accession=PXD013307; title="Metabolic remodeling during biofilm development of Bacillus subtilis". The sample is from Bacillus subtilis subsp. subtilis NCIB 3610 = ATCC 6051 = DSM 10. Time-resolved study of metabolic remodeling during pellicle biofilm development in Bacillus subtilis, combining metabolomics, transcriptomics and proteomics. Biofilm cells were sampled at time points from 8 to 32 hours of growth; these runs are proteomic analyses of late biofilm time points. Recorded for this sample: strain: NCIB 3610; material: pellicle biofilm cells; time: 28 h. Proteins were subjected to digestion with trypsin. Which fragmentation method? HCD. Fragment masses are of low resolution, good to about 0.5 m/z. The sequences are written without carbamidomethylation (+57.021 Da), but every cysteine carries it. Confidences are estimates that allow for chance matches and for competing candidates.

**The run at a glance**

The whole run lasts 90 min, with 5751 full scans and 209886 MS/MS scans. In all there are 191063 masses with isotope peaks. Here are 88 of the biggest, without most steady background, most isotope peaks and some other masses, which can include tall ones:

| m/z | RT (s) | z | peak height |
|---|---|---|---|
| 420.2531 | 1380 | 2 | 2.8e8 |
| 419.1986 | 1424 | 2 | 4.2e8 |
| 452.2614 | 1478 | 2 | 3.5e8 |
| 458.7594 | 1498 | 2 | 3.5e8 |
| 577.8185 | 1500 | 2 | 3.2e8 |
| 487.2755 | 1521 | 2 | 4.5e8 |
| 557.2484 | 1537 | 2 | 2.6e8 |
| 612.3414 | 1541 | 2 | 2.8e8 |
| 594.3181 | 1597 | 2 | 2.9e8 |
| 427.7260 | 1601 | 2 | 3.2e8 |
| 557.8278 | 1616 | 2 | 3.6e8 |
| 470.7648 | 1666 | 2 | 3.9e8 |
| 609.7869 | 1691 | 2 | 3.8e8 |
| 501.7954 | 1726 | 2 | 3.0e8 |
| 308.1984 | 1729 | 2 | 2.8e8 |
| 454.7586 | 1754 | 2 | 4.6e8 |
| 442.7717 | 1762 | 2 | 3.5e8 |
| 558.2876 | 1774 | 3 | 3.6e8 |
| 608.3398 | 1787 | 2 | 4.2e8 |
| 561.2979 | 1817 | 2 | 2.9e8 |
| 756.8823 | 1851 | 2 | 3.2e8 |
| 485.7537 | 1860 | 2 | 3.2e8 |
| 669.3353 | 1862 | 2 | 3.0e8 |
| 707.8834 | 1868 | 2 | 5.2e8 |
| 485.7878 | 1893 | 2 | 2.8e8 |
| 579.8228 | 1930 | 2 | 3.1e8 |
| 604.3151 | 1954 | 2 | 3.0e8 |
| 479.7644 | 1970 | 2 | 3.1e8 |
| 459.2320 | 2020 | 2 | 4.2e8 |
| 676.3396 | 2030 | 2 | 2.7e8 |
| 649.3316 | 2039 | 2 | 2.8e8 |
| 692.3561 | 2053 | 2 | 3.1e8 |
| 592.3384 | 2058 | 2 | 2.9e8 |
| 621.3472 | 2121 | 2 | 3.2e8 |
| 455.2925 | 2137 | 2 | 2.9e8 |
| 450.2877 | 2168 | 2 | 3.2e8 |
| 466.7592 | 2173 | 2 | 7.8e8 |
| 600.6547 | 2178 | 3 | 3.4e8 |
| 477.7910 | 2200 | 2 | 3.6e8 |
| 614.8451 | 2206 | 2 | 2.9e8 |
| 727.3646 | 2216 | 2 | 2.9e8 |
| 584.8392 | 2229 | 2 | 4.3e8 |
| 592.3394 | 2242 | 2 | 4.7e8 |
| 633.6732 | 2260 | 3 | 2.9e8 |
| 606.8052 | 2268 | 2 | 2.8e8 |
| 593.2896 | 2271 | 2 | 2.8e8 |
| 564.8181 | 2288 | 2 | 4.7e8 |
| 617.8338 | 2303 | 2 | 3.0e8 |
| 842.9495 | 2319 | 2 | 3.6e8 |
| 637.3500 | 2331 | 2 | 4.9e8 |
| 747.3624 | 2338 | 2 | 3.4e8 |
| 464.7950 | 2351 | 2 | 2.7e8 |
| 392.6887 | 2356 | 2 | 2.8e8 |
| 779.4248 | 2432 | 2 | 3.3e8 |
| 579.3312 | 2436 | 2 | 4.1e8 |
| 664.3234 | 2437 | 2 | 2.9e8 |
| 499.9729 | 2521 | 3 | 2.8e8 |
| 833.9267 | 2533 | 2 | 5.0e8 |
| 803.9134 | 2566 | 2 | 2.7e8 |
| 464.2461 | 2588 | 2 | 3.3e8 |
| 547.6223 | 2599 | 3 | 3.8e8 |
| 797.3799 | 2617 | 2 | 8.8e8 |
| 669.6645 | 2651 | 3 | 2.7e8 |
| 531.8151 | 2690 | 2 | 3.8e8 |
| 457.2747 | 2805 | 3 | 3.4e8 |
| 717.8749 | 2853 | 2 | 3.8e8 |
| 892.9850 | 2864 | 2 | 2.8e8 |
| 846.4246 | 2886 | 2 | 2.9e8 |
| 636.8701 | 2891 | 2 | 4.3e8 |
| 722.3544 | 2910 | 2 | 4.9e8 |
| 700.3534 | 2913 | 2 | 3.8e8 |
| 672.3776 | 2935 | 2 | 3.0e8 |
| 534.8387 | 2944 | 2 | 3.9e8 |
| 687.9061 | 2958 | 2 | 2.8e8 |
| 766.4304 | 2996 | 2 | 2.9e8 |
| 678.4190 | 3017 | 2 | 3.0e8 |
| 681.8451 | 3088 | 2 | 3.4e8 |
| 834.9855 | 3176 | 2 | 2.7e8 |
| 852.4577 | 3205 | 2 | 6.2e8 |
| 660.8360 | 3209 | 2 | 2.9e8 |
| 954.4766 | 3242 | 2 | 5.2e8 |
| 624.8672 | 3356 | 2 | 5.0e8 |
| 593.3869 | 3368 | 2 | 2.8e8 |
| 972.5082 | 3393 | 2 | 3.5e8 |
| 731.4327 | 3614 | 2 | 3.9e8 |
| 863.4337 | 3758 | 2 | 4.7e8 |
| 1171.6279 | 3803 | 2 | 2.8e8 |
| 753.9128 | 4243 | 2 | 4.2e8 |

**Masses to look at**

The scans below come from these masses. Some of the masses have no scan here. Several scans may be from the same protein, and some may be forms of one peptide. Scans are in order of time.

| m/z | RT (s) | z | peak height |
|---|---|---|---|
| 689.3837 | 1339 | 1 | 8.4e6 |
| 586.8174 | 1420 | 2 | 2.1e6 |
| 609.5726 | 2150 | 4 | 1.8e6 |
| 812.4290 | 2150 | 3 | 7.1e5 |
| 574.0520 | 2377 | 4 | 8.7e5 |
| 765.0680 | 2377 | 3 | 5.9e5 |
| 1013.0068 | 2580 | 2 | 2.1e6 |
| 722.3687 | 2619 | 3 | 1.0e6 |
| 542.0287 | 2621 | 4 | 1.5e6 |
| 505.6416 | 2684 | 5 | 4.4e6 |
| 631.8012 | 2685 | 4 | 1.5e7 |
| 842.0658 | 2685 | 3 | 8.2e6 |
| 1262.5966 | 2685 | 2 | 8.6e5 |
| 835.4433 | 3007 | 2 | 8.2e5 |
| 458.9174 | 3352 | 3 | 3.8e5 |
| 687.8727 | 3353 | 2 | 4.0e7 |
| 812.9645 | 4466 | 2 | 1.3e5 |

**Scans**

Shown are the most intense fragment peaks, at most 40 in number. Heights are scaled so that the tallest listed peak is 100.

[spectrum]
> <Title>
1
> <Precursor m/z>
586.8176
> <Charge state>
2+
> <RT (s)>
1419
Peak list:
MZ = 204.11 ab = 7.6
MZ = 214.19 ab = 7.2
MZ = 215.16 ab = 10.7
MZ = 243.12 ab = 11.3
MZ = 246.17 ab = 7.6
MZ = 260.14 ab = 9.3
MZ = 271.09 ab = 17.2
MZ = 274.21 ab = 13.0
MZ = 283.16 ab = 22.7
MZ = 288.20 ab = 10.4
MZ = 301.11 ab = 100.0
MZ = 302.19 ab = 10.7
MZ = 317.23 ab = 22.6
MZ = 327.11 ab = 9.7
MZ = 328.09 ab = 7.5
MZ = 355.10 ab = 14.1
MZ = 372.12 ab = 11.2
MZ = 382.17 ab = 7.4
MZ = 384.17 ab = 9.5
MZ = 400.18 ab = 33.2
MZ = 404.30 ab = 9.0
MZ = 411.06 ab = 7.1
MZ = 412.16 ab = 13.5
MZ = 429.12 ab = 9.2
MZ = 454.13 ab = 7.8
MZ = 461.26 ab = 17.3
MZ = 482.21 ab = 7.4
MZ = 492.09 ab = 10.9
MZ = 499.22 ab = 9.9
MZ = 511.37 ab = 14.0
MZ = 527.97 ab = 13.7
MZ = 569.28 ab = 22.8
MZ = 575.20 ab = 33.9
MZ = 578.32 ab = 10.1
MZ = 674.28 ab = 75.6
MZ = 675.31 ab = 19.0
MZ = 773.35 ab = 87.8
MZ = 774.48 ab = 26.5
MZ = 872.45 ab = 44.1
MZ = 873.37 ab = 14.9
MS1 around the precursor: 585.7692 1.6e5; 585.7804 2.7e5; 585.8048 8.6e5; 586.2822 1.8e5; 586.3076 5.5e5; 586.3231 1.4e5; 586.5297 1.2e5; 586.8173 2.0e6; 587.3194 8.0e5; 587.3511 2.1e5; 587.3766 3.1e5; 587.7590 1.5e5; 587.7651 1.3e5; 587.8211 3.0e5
Fragment matches: y2+ = 246.17 | y3+ = 317.23 | y4+ = 404.30 | y5+ = 461.26 | y6+ = 575.20 | y6++ = 288.20 | y7+ = 674.28 | y8+ = 773.35 | y9+ = 872.45 | b3+ = 301.11 | b4+ = 400.18 | b5+ = 499.22 | b3-H2O+ = 283.16 | b4-H2O+ = 382.17 | b5-NH3+ = 482.21 | a4+ = 372.12 | y7+ isotope = 675.31 | y8+ isotope = 774.48 | y9+ isotope = 873.37
Peptide matches:
1. DGQVVVNGSAVK: 99%
Source protein: Uncharacterized RNA pseudouridine synthase YlyB (ylyB, Q45480)

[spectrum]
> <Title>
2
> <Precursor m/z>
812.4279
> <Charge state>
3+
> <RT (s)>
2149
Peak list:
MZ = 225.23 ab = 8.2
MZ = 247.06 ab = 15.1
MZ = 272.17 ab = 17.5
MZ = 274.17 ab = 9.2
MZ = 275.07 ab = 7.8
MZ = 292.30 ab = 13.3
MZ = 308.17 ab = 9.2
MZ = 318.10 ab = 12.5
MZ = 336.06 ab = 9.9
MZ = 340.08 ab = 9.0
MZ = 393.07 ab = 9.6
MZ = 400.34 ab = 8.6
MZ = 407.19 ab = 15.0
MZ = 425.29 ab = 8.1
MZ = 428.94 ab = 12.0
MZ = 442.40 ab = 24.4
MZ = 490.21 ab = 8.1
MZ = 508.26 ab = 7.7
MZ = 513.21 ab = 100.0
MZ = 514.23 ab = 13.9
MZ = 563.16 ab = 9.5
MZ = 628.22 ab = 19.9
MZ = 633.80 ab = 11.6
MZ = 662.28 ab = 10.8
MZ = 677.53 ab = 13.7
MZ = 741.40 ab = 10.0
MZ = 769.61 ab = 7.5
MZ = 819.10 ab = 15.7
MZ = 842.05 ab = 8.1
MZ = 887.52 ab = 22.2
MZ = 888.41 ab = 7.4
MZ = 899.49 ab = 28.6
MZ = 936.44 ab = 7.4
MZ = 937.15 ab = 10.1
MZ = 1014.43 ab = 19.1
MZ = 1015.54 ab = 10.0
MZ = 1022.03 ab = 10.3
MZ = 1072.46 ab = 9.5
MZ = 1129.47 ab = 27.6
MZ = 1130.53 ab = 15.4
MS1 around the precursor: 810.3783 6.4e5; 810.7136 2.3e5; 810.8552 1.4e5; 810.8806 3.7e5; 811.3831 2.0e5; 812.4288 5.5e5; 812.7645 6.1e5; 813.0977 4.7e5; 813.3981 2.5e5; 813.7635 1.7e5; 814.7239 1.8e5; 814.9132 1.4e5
Fragment matches: y4+ = 442.40 | y5+ = 513.21 | y6+ = 628.22 | y7+ = 741.40 | y9+ = 899.49 | y10+ = 1014.43 | y10++ = 508.26 | y11+ = 1129.47 | y12++ = 633.80 | y13++ = 677.53 | y16++ = 819.10 | y17++ = 887.52 | y18++ = 937.15 | y20++ = 1022.03 | y21++ = 1072.46 | b3+ = 393.07 | b5+ = 563.16 | b6+ = 662.28 | b7++ = 400.34 | b8++ = 428.94 | b2-H2O+ = 274.17 | y5+ isotope = 514.23 | y10+ isotope = 1015.54 | y11+ isotope = 1130.53
Peptide matches:
1. KYTAVVHGLISHDDGTIDAPIGR: 99%
Source protein: Uncharacterized RNA pseudouridine synthase YlyB (ylyB, Q45480)

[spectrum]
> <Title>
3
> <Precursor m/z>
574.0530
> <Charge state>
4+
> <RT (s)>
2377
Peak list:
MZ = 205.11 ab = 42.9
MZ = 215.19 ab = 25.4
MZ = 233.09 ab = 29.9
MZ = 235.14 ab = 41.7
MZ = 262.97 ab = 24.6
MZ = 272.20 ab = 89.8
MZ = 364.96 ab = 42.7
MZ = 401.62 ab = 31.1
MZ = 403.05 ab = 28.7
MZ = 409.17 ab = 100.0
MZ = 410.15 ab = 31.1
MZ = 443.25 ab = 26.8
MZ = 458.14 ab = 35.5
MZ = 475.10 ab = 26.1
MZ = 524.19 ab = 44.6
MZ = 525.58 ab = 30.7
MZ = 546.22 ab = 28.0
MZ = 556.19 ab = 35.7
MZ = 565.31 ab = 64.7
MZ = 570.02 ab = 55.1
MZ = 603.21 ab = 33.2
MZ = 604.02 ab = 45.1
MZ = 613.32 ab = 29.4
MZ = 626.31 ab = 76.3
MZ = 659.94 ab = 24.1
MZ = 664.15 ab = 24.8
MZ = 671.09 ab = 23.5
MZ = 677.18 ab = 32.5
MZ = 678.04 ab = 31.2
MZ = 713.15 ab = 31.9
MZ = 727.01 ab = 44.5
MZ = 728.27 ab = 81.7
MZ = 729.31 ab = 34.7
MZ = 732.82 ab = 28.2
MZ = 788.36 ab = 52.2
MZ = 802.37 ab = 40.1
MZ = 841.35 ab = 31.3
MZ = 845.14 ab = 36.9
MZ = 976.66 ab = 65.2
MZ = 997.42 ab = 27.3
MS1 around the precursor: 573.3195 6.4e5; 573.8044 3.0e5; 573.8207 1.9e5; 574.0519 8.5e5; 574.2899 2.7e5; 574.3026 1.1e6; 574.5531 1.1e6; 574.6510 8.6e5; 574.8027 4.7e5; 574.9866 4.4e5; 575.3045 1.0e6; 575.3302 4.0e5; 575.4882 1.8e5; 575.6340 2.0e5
Fragment matches: y2+ = 272.20 | y3+ = 409.17 | y3++ = 205.11 | y4+ = 524.19 | y5+ = 671.09 | y6+ = 728.27 | y7+ = 841.35 | y9+ = 997.42 | y11++ = 603.21 | y12++ = 659.94 | y15++ = 788.36 | y16++ = 845.14 | b4+ = 458.14 | b11++ = 613.32 | b13++ = 677.18 | b14++ = 727.01 | y3+ isotope = 410.15 | y6+ isotope = 729.31
Peptide matches:
1. KTIDFNGQALHAGVLGFDHPR: 99%
Source protein: Uncharacterized RNA pseudouridine synthase YlyB (ylyB, Q45480)

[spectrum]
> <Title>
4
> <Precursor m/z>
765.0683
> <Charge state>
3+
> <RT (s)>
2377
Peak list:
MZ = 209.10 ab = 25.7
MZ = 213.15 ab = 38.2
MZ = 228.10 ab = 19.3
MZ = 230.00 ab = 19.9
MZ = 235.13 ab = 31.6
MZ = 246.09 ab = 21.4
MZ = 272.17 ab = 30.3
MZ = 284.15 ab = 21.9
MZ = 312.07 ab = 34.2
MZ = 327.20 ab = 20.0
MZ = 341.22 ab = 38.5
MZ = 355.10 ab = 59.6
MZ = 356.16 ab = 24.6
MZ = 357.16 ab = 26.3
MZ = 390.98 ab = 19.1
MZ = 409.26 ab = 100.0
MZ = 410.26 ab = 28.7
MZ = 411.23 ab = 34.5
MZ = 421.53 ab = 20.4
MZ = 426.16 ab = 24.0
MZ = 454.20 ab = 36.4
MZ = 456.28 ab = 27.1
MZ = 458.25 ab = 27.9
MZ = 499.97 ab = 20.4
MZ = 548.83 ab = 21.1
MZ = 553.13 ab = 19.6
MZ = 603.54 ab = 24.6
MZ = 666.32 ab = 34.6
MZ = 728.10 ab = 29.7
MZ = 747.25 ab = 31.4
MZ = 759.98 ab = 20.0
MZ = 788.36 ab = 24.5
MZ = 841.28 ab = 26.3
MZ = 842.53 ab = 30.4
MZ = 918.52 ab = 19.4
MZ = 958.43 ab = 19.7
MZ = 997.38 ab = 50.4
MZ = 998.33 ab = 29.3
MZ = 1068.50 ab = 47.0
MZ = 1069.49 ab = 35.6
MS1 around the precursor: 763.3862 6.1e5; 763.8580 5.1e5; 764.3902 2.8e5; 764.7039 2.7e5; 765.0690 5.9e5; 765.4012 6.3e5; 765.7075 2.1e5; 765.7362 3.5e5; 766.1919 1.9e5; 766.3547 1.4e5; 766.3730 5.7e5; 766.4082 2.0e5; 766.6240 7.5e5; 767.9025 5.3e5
The same neutral mass as scan 3, in a different charge state and at about the same time. Shared peaks include scan 3's b4+, y2+, y3+, y6+, y7+, y9+, y11++ and y15++.
Fragment matches: y2+ = 272.17 | y3+ = 409.26 | y6+ = 728.10 | y7+ = 841.28 | y9+ = 997.38 | y10+ = 1068.50 | y10+++ = 357.16 | y11++ = 603.54 | y15++ = 788.36 | y17++ = 918.52 | b4+ = 458.25 | b9-NH3+ = 958.43 | b2+ or b4++ = 230.00 | y3+ isotope = 410.26 | y9+ isotope = 998.33 | y10+ isotope = 1069.49
Peptide matches:
1. KTIDFNGQALHAGVLGFDHPR: 99%
Source protein: Uncharacterized RNA pseudouridine synthase YlyB (ylyB, Q45480)

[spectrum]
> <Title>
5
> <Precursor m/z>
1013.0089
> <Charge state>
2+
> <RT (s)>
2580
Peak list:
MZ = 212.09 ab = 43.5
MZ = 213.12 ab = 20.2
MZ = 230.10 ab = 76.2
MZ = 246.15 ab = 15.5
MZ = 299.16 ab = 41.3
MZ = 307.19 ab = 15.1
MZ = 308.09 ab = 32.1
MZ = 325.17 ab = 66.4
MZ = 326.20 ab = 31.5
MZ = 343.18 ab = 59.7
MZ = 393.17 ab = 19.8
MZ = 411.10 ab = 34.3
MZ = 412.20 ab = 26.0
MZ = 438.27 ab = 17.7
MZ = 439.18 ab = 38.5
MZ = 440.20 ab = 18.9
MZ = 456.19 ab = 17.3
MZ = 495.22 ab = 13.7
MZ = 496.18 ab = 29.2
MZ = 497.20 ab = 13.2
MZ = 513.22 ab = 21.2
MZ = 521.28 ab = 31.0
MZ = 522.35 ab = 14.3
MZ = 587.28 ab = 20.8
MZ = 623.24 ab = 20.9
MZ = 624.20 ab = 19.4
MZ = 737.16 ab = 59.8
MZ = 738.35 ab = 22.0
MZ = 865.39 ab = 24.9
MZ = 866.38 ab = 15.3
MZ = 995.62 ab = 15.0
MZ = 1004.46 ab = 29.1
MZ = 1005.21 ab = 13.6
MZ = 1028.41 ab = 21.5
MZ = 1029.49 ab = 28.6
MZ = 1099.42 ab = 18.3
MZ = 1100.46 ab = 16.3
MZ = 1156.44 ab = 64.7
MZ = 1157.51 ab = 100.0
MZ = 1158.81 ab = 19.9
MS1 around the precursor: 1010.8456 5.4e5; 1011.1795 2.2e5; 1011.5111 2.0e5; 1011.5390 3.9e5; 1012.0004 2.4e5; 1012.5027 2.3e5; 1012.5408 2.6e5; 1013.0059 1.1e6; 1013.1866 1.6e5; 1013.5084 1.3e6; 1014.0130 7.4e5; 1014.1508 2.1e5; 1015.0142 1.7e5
Fragment matches: y2+ = 246.15 | y3+ = 393.17 | y4+ = 521.28 | y6+ = 737.16 | y7+ = 865.39 | y8+ = 1028.41 | y9+ = 1099.42 | y10+ = 1156.44 | b2+ = 230.10 | b3+ = 343.18 | b4+ = 456.19 | b5+ = 513.22 | b2-H2O+ = 212.09 | b3-H2O+ = 325.17 | b4-H2O+ = 438.27 | b4-NH3+ = 439.18 | b5-H2O+ = 495.22 | b5-NH3+ = 496.18 | b6-H2O+ = 623.24 | b5-NH3+ isotope = 497.20 | y4+ isotope = 522.35 | y6+ isotope = 738.35 | y7+ isotope = 866.38
Peptide matches:
1. QTLLGQIN(+0.98)GAYQSEQFAR: 60%
2. QTLLGQINGAYQSEQ(+0.98)FAR: 25%
3. QTLLGQINGAYQ(+0.98)SEQFAR: 10%
The peaks do not settle the modification site.
Source protein: Putative NAD(P)H nitroreductase YodC (yodC, P81102)

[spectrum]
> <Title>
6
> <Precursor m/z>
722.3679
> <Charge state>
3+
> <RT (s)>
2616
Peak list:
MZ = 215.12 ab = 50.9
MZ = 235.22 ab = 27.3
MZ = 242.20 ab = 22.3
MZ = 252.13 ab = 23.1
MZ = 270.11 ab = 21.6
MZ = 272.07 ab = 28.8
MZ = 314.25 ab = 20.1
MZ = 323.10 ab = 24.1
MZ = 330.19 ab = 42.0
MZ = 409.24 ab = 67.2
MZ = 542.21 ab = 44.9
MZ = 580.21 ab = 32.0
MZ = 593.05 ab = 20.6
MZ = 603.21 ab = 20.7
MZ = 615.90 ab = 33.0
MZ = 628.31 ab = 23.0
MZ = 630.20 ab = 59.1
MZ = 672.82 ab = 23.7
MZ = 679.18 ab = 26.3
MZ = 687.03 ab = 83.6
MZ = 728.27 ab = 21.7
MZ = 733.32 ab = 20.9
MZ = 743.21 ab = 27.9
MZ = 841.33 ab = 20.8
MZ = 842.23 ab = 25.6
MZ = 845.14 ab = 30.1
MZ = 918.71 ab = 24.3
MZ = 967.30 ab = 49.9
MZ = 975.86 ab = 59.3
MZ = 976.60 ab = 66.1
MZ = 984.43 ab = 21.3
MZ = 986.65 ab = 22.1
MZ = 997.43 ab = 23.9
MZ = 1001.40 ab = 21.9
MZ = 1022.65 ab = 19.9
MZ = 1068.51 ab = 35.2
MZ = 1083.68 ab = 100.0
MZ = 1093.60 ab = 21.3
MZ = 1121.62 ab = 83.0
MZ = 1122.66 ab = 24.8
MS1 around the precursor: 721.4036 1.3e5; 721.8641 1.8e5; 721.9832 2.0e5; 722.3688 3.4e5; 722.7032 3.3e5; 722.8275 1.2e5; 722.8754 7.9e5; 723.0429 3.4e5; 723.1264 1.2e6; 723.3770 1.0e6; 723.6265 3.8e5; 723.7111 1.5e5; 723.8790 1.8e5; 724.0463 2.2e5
Against scan 3, this peptide measures about 128.10 Da lighter. Shared peaks include scan 3's y2+, y3+, y6+, y7+, y9+, y11++ and y16++. Moved by the same mass: scan 3's b4+ to 330.19 (b3+ here).
Fragment matches: y2+ = 272.07 | y3+ = 409.24 | y6+ = 728.27 | y7+ = 841.33 | y9+ = 997.43 | y10+ = 1068.51 | y11++ = 603.21 | y16++ = 845.14 | y17++ = 918.71 | y18++ = 975.86 | b2+ = 215.12 | b3+ = 330.19
Peptide matches:
1. TIDFNGQALHAGVLGFDHPR: 99%
Source protein: Uncharacterized RNA pseudouridine synthase YlyB (ylyB, Q45480)

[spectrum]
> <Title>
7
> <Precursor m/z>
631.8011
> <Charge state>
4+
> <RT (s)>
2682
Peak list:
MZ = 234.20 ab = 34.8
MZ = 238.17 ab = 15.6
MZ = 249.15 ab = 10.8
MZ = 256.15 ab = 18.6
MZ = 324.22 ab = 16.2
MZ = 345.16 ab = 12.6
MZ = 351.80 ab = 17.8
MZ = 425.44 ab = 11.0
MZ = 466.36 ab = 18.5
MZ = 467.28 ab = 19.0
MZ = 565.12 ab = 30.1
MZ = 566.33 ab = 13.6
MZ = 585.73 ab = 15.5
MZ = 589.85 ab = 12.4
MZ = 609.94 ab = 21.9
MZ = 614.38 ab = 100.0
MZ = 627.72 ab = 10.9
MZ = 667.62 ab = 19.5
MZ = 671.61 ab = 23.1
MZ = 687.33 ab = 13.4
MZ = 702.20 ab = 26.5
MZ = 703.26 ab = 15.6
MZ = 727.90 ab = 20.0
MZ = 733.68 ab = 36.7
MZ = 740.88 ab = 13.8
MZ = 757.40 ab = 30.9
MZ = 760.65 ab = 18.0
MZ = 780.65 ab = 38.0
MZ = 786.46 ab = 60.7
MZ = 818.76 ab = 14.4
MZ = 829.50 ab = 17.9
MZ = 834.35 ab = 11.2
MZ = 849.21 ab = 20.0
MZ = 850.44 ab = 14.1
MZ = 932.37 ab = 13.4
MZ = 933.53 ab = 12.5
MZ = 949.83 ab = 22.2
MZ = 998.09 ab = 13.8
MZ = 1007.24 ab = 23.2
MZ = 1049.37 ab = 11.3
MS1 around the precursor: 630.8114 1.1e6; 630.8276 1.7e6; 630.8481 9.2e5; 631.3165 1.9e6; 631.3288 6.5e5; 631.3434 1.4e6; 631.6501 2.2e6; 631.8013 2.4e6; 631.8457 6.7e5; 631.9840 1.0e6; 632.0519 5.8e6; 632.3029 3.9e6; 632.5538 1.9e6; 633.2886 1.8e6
Fragment matches: y2+ = 234.20 | y5+ = 565.12 | y6+ = 702.20 | y6++ = 351.80 | y7+ = 849.21 | y9+ = 1049.37 | y11++ = 667.62 | y12++ = 760.65 | y15++ = 949.83 | y16+++ = 671.61 | y17+++ = 733.68 | y18+++ = 757.40 | y19+++ = 786.46 | b3+ = 256.15 | y3-H2O+ = 345.16 | y6+ isotope = 703.26
Peptide matches:
1. APSAWNLQHWHFTVFHSDESK: 99%
Source protein: Putative NAD(P)H nitroreductase YodC (yodC, P81102)

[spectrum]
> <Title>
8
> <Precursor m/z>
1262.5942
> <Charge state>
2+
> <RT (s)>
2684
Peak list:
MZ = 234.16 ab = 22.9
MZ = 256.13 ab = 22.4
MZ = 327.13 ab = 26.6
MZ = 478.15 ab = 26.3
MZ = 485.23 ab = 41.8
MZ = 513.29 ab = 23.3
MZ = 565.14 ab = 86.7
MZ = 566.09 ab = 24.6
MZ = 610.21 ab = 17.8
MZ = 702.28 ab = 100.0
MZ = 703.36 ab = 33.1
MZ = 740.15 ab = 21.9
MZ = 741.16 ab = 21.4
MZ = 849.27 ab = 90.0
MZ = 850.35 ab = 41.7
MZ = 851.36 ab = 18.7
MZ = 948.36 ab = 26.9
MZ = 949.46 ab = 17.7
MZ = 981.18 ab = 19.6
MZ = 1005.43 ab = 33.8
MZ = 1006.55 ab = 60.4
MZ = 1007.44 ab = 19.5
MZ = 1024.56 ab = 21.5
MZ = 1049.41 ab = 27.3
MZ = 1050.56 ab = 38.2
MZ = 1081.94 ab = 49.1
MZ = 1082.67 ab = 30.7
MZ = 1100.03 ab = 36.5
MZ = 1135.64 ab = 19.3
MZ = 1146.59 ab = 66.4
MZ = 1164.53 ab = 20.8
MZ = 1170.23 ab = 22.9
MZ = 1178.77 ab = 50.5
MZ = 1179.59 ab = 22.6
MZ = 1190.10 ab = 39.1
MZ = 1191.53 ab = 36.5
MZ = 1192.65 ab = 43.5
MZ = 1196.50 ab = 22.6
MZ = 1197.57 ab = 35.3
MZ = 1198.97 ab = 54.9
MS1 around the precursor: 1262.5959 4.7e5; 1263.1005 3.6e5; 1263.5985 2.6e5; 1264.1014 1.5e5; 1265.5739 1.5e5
The same neutral mass as scan 7, at another charge and at about the same time. Shared peaks include that scan's b3+, y2+, y5+, y6+, y7+ and y9+.
Fragment matches: y2+ = 234.16 | y4+ = 478.15 | y5+ = 565.14 | y6+ = 702.28 | y7+ = 849.27 | y8+ = 948.36 | y9+ = 1049.41 | y10+ = 1196.50 | y16++ = 1006.55 | y19++ = 1178.77 | b3+ = 256.13 | b4+ = 327.13 | b5+ = 513.29 | b9+ = 1005.43 | b10+ = 1191.53 | b6-NH3+ = 610.21 | a5+ = 485.23 | y5+ isotope = 566.09 | y6+ isotope = 703.36 | y7+ isotope = 850.35 | y8+ isotope = 949.46
Peptide matches:
1. APSAWNLQHWHFTVFHSDESK: 99%
Source protein: Putative NAD(P)H nitroreductase YodC (yodC, P81102)

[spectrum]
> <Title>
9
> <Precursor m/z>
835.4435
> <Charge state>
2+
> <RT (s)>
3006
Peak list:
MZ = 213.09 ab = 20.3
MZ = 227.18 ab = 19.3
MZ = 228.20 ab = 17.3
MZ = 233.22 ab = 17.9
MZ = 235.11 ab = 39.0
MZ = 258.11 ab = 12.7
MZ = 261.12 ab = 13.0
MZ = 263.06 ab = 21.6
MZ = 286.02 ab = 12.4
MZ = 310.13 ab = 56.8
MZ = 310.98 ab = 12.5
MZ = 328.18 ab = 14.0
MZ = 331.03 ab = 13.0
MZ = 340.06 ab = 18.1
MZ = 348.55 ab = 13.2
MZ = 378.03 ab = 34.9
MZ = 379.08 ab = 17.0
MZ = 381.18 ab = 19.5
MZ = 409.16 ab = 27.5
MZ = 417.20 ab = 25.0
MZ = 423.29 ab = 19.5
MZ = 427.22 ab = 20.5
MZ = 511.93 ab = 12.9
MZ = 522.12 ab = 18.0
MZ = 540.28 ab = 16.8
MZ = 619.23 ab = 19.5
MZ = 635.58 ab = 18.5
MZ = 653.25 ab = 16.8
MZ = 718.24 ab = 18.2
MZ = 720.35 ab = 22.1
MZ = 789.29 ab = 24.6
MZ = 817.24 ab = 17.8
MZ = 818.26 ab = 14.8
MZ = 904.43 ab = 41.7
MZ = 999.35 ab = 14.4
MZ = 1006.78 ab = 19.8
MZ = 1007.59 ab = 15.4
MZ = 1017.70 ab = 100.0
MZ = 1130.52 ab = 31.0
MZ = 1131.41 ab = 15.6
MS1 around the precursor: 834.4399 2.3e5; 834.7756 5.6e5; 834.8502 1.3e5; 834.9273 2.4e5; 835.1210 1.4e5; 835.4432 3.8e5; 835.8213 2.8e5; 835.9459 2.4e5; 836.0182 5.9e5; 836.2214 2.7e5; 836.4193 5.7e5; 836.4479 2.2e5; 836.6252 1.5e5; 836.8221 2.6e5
Fragment matches: y3+ = 417.20 | y5+ = 619.23 | y6+ = 718.24 | y7+ = 789.29 | y8+ = 904.43 | y9+ = 1017.70 | y10+ = 1130.52 | y13++ = 720.35 | b3+ = 328.18 | b4+ = 427.22 | b5+ = 540.28 | b6+ = 653.25 | b2-H2O+ = 213.09 | b3-H2O+ = 310.13 | b4-H2O+ = 409.16 | y10+ isotope = 1131.41
Peptide matches:
1. ETPVLILDAVSDQNR: 50%
2. ETPVLLLDAVSDQNR: 50%
I/L variants: identical fragment masses.
Source protein: Uncharacterized protein YbdG (ybdG, O31431)

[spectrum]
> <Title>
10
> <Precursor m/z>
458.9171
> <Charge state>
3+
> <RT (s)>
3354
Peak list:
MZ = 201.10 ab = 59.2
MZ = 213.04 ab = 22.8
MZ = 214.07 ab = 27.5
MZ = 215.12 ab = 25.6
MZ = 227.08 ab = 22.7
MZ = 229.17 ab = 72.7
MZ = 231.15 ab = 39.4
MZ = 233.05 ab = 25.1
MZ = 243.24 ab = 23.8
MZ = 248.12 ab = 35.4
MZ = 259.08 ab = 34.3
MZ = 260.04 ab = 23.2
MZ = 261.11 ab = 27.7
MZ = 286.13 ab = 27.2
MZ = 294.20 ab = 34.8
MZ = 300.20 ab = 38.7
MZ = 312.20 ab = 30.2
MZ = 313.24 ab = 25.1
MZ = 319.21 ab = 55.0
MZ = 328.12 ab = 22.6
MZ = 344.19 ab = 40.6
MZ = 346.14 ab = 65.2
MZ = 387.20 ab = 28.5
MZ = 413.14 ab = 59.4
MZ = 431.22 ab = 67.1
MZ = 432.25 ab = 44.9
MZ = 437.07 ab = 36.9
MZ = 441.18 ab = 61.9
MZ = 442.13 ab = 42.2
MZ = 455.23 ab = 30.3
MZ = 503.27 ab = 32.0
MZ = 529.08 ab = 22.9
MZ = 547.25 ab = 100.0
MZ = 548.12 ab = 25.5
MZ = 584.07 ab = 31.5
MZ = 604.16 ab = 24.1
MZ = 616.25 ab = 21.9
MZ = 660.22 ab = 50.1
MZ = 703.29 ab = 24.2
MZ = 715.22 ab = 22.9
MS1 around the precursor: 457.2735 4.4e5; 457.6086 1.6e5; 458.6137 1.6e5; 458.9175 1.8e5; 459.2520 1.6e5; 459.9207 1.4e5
Fragment matches: y2+ = 248.12 | y3+ = 319.21 | y4+ = 432.25 | y5+ = 547.25 | y6+ = 660.22 | y7++ = 387.20 | b2+ = 259.08 | b6+ = 715.22 | b9++ = 529.08 | b4-H2O+ = 455.23 | a3+ = 344.19 | a2+ or y2-NH3+ = 231.15 | y5+ isotope = 548.12
Peptide matches:
1. EELTELLDLATK: 99%
Source protein: Putative NAD(P)H nitroreductase YodC (yodC, P81102)

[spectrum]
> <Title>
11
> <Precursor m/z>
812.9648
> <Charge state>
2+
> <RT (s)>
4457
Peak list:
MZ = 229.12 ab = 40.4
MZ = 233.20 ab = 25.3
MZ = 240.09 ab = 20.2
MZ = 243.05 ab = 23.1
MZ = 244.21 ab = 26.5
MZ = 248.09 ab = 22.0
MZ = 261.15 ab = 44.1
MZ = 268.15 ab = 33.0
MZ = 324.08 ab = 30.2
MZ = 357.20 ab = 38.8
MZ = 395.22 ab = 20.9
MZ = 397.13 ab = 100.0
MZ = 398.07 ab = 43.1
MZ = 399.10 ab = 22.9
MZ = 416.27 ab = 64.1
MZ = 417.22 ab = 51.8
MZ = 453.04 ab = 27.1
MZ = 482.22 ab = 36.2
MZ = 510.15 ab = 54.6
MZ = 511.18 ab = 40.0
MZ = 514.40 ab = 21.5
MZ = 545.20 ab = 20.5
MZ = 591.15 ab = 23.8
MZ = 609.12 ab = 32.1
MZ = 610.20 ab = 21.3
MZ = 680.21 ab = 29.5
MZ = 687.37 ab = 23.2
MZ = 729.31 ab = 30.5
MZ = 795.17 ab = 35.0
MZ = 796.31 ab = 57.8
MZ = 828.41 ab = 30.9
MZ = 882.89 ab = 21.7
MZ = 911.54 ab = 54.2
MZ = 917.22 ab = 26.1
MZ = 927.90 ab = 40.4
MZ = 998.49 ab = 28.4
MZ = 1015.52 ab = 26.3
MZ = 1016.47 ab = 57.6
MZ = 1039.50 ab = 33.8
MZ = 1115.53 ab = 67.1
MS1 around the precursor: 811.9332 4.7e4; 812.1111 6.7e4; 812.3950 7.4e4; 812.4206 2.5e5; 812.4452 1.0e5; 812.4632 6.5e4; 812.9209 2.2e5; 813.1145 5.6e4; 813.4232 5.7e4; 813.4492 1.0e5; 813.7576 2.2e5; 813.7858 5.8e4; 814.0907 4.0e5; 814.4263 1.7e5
Fragment matches: y5+ = 545.20 | y7+ = 729.31 | y8+ = 828.41 | y10+ = 998.49 | b3+ = 324.08 | b4+ = 453.04 | y2-NH3+ = 243.05 | b6-H2O+ = 609.12 | b7-H2O+ = 680.21
Peptide matches:
1. (-17.03)-QIVESSAVVAILGDLK: 90%
Source protein: Putative NAD(P)H nitroreductase YodC (yodC, P81102)

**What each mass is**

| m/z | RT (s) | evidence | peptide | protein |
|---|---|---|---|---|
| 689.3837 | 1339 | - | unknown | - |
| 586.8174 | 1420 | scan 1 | DGQVVVNGSAVK | ylyB |
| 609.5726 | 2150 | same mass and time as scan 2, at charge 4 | KYTAVVHGLISHDDGTIDAPIGR | ylyB |
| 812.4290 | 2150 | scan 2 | KYTAVVHGLISHDDGTIDAPIGR | ylyB |
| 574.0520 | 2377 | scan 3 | KTIDFNGQALHAGVLGFDHPR | ylyB |
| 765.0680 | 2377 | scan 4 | KTIDFNGQALHAGVLGFDHPR | ylyB |
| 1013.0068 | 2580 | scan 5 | QTLLGQIN(+0.98)GAYQSEQFAR (site uncertain) | yodC |
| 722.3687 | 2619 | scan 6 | TIDFNGQALHAGVLGFDHPR | ylyB |
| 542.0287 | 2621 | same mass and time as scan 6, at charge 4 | TIDFNGQALHAGVLGFDHPR | ylyB |
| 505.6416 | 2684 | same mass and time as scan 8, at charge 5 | APSAWNLQHWHFTVFHSDESK | yodC |
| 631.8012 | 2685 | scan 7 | APSAWNLQHWHFTVFHSDESK | yodC |
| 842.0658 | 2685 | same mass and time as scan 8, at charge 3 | APSAWNLQHWHFTVFHSDESK | yodC |
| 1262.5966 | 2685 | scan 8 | APSAWNLQHWHFTVFHSDESK | yodC |
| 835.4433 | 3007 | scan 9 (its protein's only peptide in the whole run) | ETPVLILDAVSDQNR (I or L uncertain) | ybdG (rests on one peptide) |
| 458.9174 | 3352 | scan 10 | EELTELLDLATK | yodC |
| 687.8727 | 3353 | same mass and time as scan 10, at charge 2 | EELTELLDLATK | yodC |
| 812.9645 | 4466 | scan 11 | (-17.03)-QIVESSAVVAILGDLK | yodC |

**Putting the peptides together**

- Scans 1, 2, 3, 4 and 6: 4 peptides of Uncharacterized RNA pseudouridine synthase YlyB (ylyB, Q45480). These scans cover residues 39-50, 169-191 and 257-277 of its 303 residues.
- Scans 5, 7, 8, 10 and 11: 4 peptides of Putative NAD(P)H nitroreductase YodC (yodC, P81102). These scans cover residues 26-58, 70-85 and 109-126 of its 202 residues.